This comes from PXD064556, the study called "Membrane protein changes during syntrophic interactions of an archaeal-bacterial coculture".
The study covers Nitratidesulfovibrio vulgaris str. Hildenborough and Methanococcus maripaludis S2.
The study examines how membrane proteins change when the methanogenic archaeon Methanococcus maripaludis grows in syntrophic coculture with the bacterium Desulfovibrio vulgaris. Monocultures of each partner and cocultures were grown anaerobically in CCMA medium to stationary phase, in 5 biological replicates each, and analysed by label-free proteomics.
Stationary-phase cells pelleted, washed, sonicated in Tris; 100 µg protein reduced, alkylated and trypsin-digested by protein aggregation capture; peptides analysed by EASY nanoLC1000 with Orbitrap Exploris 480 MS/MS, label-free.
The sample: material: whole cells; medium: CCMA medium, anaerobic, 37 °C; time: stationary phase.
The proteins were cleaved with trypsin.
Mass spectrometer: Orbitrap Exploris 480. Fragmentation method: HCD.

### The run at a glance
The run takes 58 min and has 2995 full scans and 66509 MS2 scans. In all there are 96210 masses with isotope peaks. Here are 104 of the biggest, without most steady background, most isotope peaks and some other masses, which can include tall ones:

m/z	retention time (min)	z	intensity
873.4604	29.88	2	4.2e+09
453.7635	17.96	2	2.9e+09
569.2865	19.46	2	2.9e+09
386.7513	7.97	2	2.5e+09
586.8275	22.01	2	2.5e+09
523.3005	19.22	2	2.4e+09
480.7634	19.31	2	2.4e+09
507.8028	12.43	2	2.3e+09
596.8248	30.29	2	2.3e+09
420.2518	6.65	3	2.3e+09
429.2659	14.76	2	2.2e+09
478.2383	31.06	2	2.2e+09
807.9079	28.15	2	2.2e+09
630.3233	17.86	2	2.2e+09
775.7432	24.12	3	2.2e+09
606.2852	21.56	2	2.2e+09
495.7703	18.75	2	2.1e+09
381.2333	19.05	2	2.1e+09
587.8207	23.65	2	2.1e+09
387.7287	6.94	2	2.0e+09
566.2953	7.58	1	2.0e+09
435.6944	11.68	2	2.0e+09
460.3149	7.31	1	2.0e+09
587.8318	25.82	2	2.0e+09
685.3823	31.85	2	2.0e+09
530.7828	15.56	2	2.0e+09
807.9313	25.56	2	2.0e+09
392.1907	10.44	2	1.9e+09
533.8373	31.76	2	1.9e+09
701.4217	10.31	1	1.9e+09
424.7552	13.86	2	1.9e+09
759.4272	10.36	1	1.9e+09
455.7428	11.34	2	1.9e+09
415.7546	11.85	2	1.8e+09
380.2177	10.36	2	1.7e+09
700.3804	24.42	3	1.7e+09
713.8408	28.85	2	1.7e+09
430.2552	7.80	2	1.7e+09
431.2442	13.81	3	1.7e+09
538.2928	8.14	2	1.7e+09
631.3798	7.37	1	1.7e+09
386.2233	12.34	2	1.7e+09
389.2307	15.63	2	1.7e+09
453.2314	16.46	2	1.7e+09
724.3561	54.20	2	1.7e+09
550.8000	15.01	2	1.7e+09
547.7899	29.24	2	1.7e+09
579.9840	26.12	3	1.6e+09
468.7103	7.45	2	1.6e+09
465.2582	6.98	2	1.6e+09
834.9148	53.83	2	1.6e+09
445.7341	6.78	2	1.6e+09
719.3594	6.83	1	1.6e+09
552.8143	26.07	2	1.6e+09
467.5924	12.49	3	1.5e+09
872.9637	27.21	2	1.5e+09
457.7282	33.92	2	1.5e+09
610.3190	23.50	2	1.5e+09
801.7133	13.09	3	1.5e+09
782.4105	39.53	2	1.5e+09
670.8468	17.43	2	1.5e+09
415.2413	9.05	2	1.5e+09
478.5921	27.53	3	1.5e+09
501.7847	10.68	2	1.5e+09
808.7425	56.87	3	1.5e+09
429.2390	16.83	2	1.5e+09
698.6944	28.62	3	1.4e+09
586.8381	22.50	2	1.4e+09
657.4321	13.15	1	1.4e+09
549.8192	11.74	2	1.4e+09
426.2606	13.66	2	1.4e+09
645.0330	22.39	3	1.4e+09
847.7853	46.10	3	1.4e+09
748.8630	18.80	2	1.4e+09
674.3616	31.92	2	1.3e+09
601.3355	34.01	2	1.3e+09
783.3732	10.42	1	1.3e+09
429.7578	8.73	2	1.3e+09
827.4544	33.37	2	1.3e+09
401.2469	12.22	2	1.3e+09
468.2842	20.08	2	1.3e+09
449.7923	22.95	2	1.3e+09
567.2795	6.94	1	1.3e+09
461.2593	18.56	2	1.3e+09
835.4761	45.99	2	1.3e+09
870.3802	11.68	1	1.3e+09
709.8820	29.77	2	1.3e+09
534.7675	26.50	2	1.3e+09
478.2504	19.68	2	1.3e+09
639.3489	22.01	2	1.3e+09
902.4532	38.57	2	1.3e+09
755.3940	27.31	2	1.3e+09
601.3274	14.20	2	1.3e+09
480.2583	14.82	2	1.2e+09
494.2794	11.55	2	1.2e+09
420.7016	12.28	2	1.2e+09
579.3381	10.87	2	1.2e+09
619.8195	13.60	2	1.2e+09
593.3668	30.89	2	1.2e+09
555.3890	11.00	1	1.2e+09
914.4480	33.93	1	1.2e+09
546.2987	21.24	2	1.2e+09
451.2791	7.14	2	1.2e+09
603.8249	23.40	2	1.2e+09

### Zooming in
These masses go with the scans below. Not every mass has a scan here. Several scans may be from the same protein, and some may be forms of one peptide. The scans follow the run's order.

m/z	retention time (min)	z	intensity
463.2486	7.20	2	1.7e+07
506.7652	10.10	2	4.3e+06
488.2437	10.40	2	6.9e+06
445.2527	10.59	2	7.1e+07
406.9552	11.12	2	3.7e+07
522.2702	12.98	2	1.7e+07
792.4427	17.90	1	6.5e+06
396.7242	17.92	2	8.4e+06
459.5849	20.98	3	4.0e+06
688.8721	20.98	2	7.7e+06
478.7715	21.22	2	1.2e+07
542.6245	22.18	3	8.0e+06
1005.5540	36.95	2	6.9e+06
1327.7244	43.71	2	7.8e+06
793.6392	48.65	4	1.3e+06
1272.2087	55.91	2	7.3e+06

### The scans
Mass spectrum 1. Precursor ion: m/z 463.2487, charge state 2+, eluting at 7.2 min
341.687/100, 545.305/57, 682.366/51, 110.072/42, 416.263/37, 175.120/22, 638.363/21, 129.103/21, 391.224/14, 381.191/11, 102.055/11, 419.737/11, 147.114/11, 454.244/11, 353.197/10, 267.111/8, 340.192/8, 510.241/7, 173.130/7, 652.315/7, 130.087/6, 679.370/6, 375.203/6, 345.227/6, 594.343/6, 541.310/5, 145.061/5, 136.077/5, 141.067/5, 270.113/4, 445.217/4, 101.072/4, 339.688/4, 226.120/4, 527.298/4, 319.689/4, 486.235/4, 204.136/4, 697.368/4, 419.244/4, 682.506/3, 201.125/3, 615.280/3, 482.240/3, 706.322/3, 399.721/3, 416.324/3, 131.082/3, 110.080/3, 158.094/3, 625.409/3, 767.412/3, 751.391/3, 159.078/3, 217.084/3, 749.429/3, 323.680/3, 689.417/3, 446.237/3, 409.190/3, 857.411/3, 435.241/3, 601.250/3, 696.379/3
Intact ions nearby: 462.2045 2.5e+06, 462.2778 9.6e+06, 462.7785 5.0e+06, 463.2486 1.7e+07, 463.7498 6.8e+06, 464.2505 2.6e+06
Interpretation: SGVHEAAVR
Estimated probability: 99%
Protein: Sigma-54 dependent transcriptional regulator/response regulator (DVU_0744, Q72E35, Nitratidesulfovibrio vulgaris)
Ions assigned: 102.055 -> immonium E; 110.072 -> immonium H; 145.061 -> b2; 158.094 -> y1-17; 175.120 -> y1; 226.120 -> b3-18; 267.111 -> int. HE; 341.687 -> y6^2+; 345.227 -> y3; 353.197 -> a4; 381.191 -> b4; 391.224 -> y7^2+; 416.263 -> y4; 419.737 -> y8^2+; 454.244 -> prec-18^2+; 527.298 -> y5-18; 545.305 -> y5; 652.315 -> b7; 682.366 -> y6

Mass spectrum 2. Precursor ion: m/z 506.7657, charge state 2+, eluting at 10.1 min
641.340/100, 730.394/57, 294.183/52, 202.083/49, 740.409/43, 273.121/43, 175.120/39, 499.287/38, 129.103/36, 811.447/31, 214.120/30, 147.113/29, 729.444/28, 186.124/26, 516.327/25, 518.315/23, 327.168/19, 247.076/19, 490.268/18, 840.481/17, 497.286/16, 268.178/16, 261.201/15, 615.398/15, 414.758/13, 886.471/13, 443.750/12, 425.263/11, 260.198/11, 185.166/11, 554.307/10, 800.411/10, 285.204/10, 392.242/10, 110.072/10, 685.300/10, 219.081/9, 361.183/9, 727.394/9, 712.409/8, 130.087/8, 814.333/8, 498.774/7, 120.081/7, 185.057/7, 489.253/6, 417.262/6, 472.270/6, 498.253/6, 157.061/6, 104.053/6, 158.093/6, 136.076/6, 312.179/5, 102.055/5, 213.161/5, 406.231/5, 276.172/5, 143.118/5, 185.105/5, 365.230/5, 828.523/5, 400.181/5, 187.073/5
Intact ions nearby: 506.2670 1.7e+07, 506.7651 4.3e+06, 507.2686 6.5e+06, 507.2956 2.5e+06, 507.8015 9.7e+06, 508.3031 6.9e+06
Interpretation: SNAVSELHR
Estimated probability: 99%
Protein: Glycogen phosphorylase (glgP, Q6LXX5, Methanococcus maripaludis)
Ions assigned: 102.055 -> immonium E; 110.072 -> immonium H; 158.093 -> y1-17; 175.120 -> y1; 185.057 -> b2-17; 202.083 -> b2; 273.121 -> b3; 312.179 -> y2; 406.231 -> y7^2+; 425.263 -> y3; 498.253 -> prec-17^2+; 554.307 -> y4; 641.340 -> y5; 740.409 -> y6; 811.447 -> y7

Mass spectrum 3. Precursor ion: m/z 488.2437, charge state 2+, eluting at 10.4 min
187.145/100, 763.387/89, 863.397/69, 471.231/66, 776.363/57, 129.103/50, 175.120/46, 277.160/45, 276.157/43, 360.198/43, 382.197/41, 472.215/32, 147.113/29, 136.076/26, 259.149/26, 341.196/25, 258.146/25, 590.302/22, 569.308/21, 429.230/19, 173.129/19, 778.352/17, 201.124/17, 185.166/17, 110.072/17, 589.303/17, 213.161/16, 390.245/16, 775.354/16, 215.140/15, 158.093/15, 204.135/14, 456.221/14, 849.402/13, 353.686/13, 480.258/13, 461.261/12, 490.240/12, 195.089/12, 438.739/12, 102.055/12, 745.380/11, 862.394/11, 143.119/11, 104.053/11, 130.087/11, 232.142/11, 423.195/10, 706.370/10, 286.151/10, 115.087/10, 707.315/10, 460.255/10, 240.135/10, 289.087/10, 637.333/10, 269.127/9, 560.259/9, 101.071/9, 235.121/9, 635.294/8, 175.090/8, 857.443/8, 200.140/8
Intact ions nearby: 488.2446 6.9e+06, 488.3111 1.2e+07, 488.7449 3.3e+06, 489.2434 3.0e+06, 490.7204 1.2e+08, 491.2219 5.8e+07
Interpretation: LSGEEVEGR
Estimated probability: 90%
Protein: Sigma-54 dependent transcriptional regulator/response regulator (DVU_0744, Q72E35, Nitratidesulfovibrio vulgaris)
Ions assigned: 102.055 -> immonium E; 158.093 -> y1-17; 173.129 -> a2; 175.120 -> y1; 201.124 -> b2; 232.142 -> y2; 240.135 -> b3-18; 258.146 -> b3; 286.151 -> y5-18^2+; 460.255 -> y4; 589.303 -> y5; 775.354 -> y7; 862.394 -> y8

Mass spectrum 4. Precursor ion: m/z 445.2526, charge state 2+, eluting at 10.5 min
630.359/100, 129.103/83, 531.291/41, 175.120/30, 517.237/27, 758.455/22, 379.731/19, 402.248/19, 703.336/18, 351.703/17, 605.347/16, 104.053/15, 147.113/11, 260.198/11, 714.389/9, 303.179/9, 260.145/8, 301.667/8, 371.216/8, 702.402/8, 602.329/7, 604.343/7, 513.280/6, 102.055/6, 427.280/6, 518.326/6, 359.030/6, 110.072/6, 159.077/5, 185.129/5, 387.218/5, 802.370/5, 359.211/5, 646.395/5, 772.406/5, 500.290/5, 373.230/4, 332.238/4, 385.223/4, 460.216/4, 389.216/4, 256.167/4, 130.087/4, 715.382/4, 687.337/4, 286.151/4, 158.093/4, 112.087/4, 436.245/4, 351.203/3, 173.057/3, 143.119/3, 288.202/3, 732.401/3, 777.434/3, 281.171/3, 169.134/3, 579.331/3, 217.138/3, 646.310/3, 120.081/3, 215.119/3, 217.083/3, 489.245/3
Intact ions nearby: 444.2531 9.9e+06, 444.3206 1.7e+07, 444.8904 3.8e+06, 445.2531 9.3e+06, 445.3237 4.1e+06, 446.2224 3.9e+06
Interpretation: MKVENIR
Estimated probability: 99%
Protein: Glycogen phosphorylase (glgP, Q6LXX5, Methanococcus maripaludis)
Ions assigned: 102.055 -> immonium E; 104.053 -> immonium M; 112.087 -> immonium R-17; 158.093 -> y1-17; 175.120 -> y1; 260.145 -> b2; 288.202 -> y2; 359.211 -> b3; 371.216 -> y6-17^2+; 379.731 -> y6^2+; 385.223 -> y3-17; 402.248 -> y3; 436.245 -> prec-18^2+; 513.280 -> y4-18; 531.291 -> y4; 630.359 -> y5; 715.382 -> b6; 758.455 -> y6

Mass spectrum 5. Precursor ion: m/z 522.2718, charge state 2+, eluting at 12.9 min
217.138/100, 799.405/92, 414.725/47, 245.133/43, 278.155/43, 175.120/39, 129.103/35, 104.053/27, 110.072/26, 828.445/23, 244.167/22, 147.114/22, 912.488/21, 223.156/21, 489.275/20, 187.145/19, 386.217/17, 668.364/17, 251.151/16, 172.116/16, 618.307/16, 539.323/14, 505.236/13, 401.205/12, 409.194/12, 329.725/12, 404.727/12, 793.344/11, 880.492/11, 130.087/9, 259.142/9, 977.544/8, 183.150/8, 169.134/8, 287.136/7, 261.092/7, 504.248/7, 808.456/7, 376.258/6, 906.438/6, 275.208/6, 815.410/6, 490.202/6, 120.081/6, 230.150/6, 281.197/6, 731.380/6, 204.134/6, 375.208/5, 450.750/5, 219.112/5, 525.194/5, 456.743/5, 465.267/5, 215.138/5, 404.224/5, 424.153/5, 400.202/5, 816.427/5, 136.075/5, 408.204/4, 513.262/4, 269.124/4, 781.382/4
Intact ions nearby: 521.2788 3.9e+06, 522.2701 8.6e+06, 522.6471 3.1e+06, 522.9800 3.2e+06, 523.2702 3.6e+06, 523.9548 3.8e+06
Interpretation: MIMEYTKK
Estimated probability: 99%
Protein: Glycogen phosphorylase (glgP, Q6LXX5, Methanococcus maripaludis)
Ions assigned: 104.053 -> immonium M; 129.103 -> y1-18; 130.087 -> y1-17; 136.075 -> immonium Y; 147.114 -> y1; 217.138 -> a2; 245.133 -> b2; 275.208 -> y2; 376.258 -> y3; 400.202 -> y6^2+; 424.153 -> int. MEY; 456.743 -> y7^2+; 513.262 -> prec-18^2+; 539.323 -> y4; 668.364 -> y5; 799.405 -> y6; 912.488 -> y7

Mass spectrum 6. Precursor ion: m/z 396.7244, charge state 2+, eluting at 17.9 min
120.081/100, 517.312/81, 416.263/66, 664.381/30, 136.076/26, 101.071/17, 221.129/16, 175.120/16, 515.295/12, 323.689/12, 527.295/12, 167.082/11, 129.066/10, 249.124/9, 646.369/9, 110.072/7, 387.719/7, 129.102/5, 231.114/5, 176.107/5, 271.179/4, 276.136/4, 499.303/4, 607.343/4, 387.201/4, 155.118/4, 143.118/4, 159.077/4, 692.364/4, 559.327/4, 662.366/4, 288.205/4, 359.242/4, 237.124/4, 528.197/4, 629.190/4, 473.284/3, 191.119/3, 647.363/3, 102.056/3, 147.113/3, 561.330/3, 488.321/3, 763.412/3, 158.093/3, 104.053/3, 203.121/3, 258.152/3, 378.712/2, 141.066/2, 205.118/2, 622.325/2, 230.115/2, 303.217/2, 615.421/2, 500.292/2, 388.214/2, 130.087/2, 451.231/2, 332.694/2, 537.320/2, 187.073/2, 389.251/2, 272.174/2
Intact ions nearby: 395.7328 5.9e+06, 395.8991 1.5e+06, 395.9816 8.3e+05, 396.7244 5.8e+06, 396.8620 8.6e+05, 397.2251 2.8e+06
Interpretation: GAFTGALR
Estimated probability: 98%
Protein: Sigma-54 dependent transcriptional regulator/response regulator (DVU_0744, Q72E35, Nitratidesulfovibrio vulgaris)
Ions assigned: 101.071 -> a2; 120.081 -> immonium F; 129.066 -> b2; 141.066 -> int. TG-18; 158.093 -> y1-17; 159.077 -> int. TG; 175.120 -> y1; 221.129 -> int. FT-28; 230.115 -> int. TGA; 231.114 -> int. FT-18; 249.124 -> int. FT; 271.179 -> y2-17; 276.136 -> b3; 288.205 -> y2; 323.689 -> y6-18^2+; 332.694 -> y6^2+; 359.242 -> y3; 387.719 -> prec-18^2+; 388.214 -> prec-17^2+; 416.263 -> y4; 499.303 -> y5-18; 517.312 -> y5; 646.369 -> y6-18; 664.381 -> y6

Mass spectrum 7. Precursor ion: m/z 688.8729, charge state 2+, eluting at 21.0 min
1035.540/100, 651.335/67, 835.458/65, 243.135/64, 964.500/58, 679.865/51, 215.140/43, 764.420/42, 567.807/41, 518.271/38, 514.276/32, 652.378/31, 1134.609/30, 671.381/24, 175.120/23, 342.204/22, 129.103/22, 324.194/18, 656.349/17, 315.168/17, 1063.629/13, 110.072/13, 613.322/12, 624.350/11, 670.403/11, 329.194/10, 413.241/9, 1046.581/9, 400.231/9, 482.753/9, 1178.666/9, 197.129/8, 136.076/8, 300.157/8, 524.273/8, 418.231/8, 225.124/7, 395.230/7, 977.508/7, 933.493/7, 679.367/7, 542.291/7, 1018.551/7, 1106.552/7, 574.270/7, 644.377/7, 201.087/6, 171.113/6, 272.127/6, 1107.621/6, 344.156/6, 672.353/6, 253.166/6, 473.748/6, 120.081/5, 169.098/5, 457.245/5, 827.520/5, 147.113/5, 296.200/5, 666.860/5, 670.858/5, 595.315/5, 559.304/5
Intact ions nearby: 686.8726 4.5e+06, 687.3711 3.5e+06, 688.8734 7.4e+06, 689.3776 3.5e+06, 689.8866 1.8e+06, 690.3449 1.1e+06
Interpretation: ELVAEALHNAGPR
Estimated probability: 99%
Protein: Sigma-54 dependent transcriptional regulator/response regulator (DVU_0744, Q72E35, Nitratidesulfovibrio vulgaris)
Ions assigned: 110.072 -> immonium H; 171.113 -> int. VA; 175.120 -> y1; 201.087 -> int. AE; 215.140 -> a2; 225.124 -> b2-18; 243.135 -> b2; 272.127 -> int. AEA; 300.157 -> int. VAE; 324.194 -> b3-18; 329.194 -> y3; 342.204 -> b3; 395.230 -> b4-18; 400.231 -> y4; 413.241 -> b4; 418.231 -> y8^2+; 473.748 -> y9-18^2+; 482.753 -> y9^2+; 514.276 -> y5; 518.271 -> y10^2+; 524.273 -> b5-18; 567.807 -> y11^2+; 595.315 -> b6-18; 613.322 -> b6; 624.350 -> y12^2+; 651.335 -> y6; 679.865 -> prec-18^2+; 764.420 -> y7; 835.458 -> y8; 964.500 -> y9; 977.508 -> b9; 1035.540 -> y10; 1134.609 -> y11

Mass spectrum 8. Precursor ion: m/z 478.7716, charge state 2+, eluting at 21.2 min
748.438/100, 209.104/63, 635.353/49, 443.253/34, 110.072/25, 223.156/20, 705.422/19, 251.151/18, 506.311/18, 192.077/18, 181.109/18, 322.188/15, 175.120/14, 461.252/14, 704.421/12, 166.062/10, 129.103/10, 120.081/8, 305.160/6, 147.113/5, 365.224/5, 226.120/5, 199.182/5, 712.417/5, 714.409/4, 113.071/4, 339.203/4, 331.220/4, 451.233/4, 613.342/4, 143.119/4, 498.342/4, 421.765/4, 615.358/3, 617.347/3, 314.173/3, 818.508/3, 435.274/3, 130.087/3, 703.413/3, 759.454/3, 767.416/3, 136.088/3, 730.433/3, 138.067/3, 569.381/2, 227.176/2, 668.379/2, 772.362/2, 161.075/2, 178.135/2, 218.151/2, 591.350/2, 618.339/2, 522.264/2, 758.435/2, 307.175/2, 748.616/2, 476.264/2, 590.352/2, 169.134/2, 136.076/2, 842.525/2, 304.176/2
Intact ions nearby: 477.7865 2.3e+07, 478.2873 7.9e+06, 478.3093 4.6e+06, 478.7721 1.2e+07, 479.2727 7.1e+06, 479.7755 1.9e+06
Interpretation: AHLEAIFR
Estimated probability: 99%
Protein: Sigma-54 dependent transcriptional regulator/response regulator (DVU_0744, Q72E35, Nitratidesulfovibrio vulgaris)
Ions assigned: 110.072 -> immonium H; 120.081 -> immonium F; 175.120 -> y1; 181.109 -> a2; 209.104 -> b2; 223.156 -> int. HL-28; 226.120 -> b4^2+; 251.151 -> int. HL; 304.176 -> b3-18; 305.160 -> y2-17; 314.173 -> int. LEA; 322.188 -> b3; 435.274 -> y3; 443.253 -> y7^2+; 451.233 -> b4; 506.311 -> y4; 522.264 -> b5; 617.347 -> b6-18; 635.353 -> b6; 730.433 -> y6-18; 748.438 -> y6

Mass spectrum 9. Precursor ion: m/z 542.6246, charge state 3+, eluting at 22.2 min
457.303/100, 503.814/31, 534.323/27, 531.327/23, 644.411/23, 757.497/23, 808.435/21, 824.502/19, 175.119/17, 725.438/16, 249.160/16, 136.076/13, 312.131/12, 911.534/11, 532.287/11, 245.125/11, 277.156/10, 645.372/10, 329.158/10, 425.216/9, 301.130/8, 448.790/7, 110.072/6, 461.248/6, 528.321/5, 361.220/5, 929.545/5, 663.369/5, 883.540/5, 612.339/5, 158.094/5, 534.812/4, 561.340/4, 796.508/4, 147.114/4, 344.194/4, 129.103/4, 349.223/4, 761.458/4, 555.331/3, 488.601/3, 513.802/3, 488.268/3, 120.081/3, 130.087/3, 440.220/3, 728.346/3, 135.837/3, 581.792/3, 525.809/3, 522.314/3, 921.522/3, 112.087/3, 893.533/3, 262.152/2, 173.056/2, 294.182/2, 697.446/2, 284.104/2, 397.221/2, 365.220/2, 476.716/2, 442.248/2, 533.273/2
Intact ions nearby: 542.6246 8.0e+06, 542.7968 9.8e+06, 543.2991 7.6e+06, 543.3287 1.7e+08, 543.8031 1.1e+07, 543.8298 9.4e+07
Interpretation: YHINEAHSLPVAFK
Estimated probability: 90%
Protein: Glycogen phosphorylase (glgP, Q6LXX5, Methanococcus maripaludis)
Ions assigned: 110.072 -> immonium H; 120.081 -> immonium F; 129.103 -> y1-18; 130.087 -> y1-17; 136.076 -> immonium Y; 147.114 -> y1; 277.156 -> y2-17; 294.182 -> y2; 301.130 -> b2; 329.158 -> b5^2+; 365.220 -> y3; 476.716 -> b8^2+; 488.268 -> y13^3+; 488.601 -> y13^3+ M+1; 561.340 -> y5; 581.792 -> b10^2+; 663.369 -> y12^2+; 728.346 -> b6; 761.458 -> y7
Further peaks fit a co-eluting peptide: GDRLLGIVSR (2+, m/z 543.33): 173.056 -> b2; 175.119 -> y1; 262.152 -> y2; 361.220 -> y3; 531.327 -> y5; 644.411 -> y6; 725.438 -> b7; 757.497 -> y7; 824.502 -> b8; 911.534 -> b9

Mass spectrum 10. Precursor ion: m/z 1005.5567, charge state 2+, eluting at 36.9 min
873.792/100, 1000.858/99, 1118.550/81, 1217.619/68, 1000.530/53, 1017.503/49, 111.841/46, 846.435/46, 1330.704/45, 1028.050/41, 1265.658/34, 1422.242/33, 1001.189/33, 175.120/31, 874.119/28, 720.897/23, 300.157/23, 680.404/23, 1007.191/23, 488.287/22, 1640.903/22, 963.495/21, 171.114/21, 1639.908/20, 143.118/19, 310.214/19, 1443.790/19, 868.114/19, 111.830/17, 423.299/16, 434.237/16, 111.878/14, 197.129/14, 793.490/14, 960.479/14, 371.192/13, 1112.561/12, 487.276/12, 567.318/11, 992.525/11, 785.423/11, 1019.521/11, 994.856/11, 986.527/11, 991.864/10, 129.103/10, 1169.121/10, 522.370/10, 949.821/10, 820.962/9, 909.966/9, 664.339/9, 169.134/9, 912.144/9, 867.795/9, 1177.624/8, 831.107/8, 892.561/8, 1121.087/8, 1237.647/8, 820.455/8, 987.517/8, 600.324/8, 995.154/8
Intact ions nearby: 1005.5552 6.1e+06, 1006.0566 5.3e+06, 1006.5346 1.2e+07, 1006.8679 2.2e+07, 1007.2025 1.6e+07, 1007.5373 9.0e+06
Interpretation: GLEAPVLLVTGNPSLDTASR
Estimated probability: 99%
Protein: Sigma-54 dependent transcriptional regulator/response regulator (DVU_0744, Q72E35, Nitratidesulfovibrio vulgaris)
Ions assigned: 143.118 -> a2; 171.114 -> b2; 175.120 -> y1; 300.157 -> b3; 310.214 -> int. PVL; 371.192 -> b4; 423.299 -> int. PVLL; 434.237 -> y4; 522.370 -> int. PVLLV; 567.318 -> b6; 680.404 -> b7; 793.490 -> b8; 820.455 -> y16^2+; 820.962 -> y16^2+ M+1; 846.435 -> y8; 892.561 -> b9; 960.479 -> y9; 1017.503 -> y10; 1118.550 -> y11; 1217.619 -> y12; 1330.704 -> y13; 1443.790 -> y14; 1639.908 -> y16; 1640.903 -> y16 M+1

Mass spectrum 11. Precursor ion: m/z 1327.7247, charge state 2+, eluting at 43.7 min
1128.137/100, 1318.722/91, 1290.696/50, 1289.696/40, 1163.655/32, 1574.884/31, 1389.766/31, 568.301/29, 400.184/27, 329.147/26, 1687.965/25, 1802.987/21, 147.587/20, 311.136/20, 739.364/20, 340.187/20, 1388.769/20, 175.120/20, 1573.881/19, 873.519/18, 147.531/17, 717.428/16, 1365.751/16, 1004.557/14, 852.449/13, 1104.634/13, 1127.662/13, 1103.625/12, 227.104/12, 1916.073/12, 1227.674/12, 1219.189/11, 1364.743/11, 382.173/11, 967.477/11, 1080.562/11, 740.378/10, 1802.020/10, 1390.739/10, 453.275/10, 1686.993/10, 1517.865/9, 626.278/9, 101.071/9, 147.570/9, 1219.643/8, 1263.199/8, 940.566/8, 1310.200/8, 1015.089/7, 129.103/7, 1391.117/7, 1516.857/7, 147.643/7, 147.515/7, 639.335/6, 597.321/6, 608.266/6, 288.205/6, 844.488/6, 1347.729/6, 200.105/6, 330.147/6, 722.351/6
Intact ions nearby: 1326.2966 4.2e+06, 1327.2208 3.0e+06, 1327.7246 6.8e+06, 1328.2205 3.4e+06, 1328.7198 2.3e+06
Interpretation: FQLAHGGTIFLDEIGDLSPQVQLR
Estimated probability: 60%
Protein: Sigma-54 dependent transcriptional regulator/response regulator (DVU_0744, Q72E35, Nitratidesulfovibrio vulgaris), if the peptide is right
Ions assigned: 101.071 -> immonium Q; 175.120 -> y1; 288.205 -> y2; 597.321 -> b5; 940.566 -> y8; 1318.722 -> prec-18^2+

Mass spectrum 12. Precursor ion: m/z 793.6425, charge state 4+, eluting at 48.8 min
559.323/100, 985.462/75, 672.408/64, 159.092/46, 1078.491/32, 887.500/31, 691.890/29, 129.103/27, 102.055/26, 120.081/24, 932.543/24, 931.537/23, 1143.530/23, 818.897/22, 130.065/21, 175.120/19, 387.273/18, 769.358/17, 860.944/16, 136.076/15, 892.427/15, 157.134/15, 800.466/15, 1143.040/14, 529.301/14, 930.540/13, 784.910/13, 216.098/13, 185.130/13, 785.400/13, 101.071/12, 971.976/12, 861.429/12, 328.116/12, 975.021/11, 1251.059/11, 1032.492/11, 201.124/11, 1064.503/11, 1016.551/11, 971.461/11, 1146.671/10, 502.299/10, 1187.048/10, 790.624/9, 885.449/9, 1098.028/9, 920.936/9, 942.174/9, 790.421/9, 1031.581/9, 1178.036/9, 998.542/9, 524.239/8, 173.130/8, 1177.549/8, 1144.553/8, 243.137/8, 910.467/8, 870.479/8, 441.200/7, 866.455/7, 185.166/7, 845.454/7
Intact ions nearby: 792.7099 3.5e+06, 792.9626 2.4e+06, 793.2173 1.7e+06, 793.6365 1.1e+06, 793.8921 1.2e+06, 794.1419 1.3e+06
Interpretation: LSGEEVEGRHWQEVFGEWESQLGDVLR
Estimated probability: 99%
Protein: Sigma-54 dependent transcriptional regulator/response regulator (DVU_0744, Q72E35, Nitratidesulfovibrio vulgaris)
Ions assigned: 101.071 -> immonium Q; 102.055 -> immonium E; 120.081 -> immonium F; 159.092 -> immonium W; 173.130 -> a2; 175.120 -> y1; 201.124 -> b2; 216.098 -> int. SQ; 387.273 -> y3; 502.299 -> y4; 559.323 -> y5; 672.408 -> y6; 769.358 -> b13^2+; 800.466 -> y7; 818.897 -> b14^2+; 870.479 -> y8-17; 887.500 -> y8; 892.427 -> b15^2+; 920.936 -> b16^2+; 985.462 -> b17^2+; 1078.491 -> b18^2+

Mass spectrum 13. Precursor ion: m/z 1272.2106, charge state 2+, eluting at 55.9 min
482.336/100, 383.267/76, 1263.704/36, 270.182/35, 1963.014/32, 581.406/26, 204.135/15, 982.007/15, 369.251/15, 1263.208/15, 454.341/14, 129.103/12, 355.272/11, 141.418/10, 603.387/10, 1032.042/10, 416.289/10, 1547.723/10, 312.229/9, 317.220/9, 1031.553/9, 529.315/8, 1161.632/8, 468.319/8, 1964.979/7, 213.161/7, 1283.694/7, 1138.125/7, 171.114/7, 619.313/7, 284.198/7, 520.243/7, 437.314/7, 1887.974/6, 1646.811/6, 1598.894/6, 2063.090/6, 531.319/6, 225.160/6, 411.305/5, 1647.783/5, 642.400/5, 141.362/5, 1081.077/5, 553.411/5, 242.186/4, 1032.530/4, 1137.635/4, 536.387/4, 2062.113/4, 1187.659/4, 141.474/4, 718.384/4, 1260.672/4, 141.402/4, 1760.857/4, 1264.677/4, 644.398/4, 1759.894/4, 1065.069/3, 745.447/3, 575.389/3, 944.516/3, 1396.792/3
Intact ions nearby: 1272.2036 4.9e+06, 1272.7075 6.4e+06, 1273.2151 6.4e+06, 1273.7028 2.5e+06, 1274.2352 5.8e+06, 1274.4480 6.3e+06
Interpretation: QPPDVVVADILLGGEEGLVLPGSLR
Estimated probability: 60%
Protein: Sigma-54 dependent transcriptional regulator/response regulator (DVU_0744, Q72E35, Nitratidesulfovibrio vulgaris), if the peptide is right
Ions assigned: 520.243 -> b5-17; 529.315 -> y5; 619.313 -> b6-17; 642.400 -> y6; 718.384 -> b7-17; 1263.208 -> prec-18^2+; 1263.704 -> prec-17^2+; 1283.694 -> y13; 1396.792 -> y14

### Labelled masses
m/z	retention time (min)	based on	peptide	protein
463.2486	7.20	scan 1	SGVHEAAVR	Sigma-54 dependent transcriptional regulator/response regulator (Q72E35)
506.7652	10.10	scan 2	SNAVSELHR	glgP
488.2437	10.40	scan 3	LSGEEVEGR	Sigma-54 dependent transcriptional regulator/response regulator (Q72E35)
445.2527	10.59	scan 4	MKVENIR	glgP
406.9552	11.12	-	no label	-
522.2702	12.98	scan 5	MIMEYTKK	glgP
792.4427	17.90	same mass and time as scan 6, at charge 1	GAFTGALR	Sigma-54 dependent transcriptional regulator/response regulator (Q72E35)
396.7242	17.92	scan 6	GAFTGALR	Sigma-54 dependent transcriptional regulator/response regulator (Q72E35)
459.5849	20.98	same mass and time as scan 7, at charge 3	ELVAEALHNAGPR	Sigma-54 dependent transcriptional regulator/response regulator (Q72E35)
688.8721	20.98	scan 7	ELVAEALHNAGPR	Sigma-54 dependent transcriptional regulator/response regulator (Q72E35)
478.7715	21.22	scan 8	AHLEAIFR	Sigma-54 dependent transcriptional regulator/response regulator (Q72E35)
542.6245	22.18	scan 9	YHINEAHSLPVAFK	glgP
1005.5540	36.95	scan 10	GLEAPVLLVTGNPSLDTASR	Sigma-54 dependent transcriptional regulator/response regulator (Q72E35)
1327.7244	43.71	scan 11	FQLAHGGTIFLDEIGDLSPQVQLR (uncertain)	Sigma-54 dependent transcriptional regulator/response regulator (Q72E35), if the peptide is right
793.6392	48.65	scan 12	LSGEEVEGRHWQEVFGEWESQLGDVLR	Sigma-54 dependent transcriptional regulator/response regulator (Q72E35)
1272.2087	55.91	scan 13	QPPDVVVADILLGGEEGLVLPGSLR (uncertain)	Sigma-54 dependent transcriptional regulator/response regulator (Q72E35), if the peptide is right

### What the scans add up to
- Scans 1, 3, 6, 7, 8, 10 and 12: 7 peptides of Sigma-54 dependent transcriptional regulator/response regulator (DVU_0744, Q72E35, Nitratidesulfovibrio vulgaris). These scans cover residues 71-90, 138-145, 173-199, 302-314, 342-349 and 526-534 of its 569 residues. Scans 11 and 13 may belong here too.
- Scans 2, 4, 5 and 9: 4 peptides of Glycogen phosphorylase (glgP, Q6LXX5, Methanococcus maripaludis). These scans cover residues 64-70, 162-175, 244-252 and 509-516 of its 520 residues.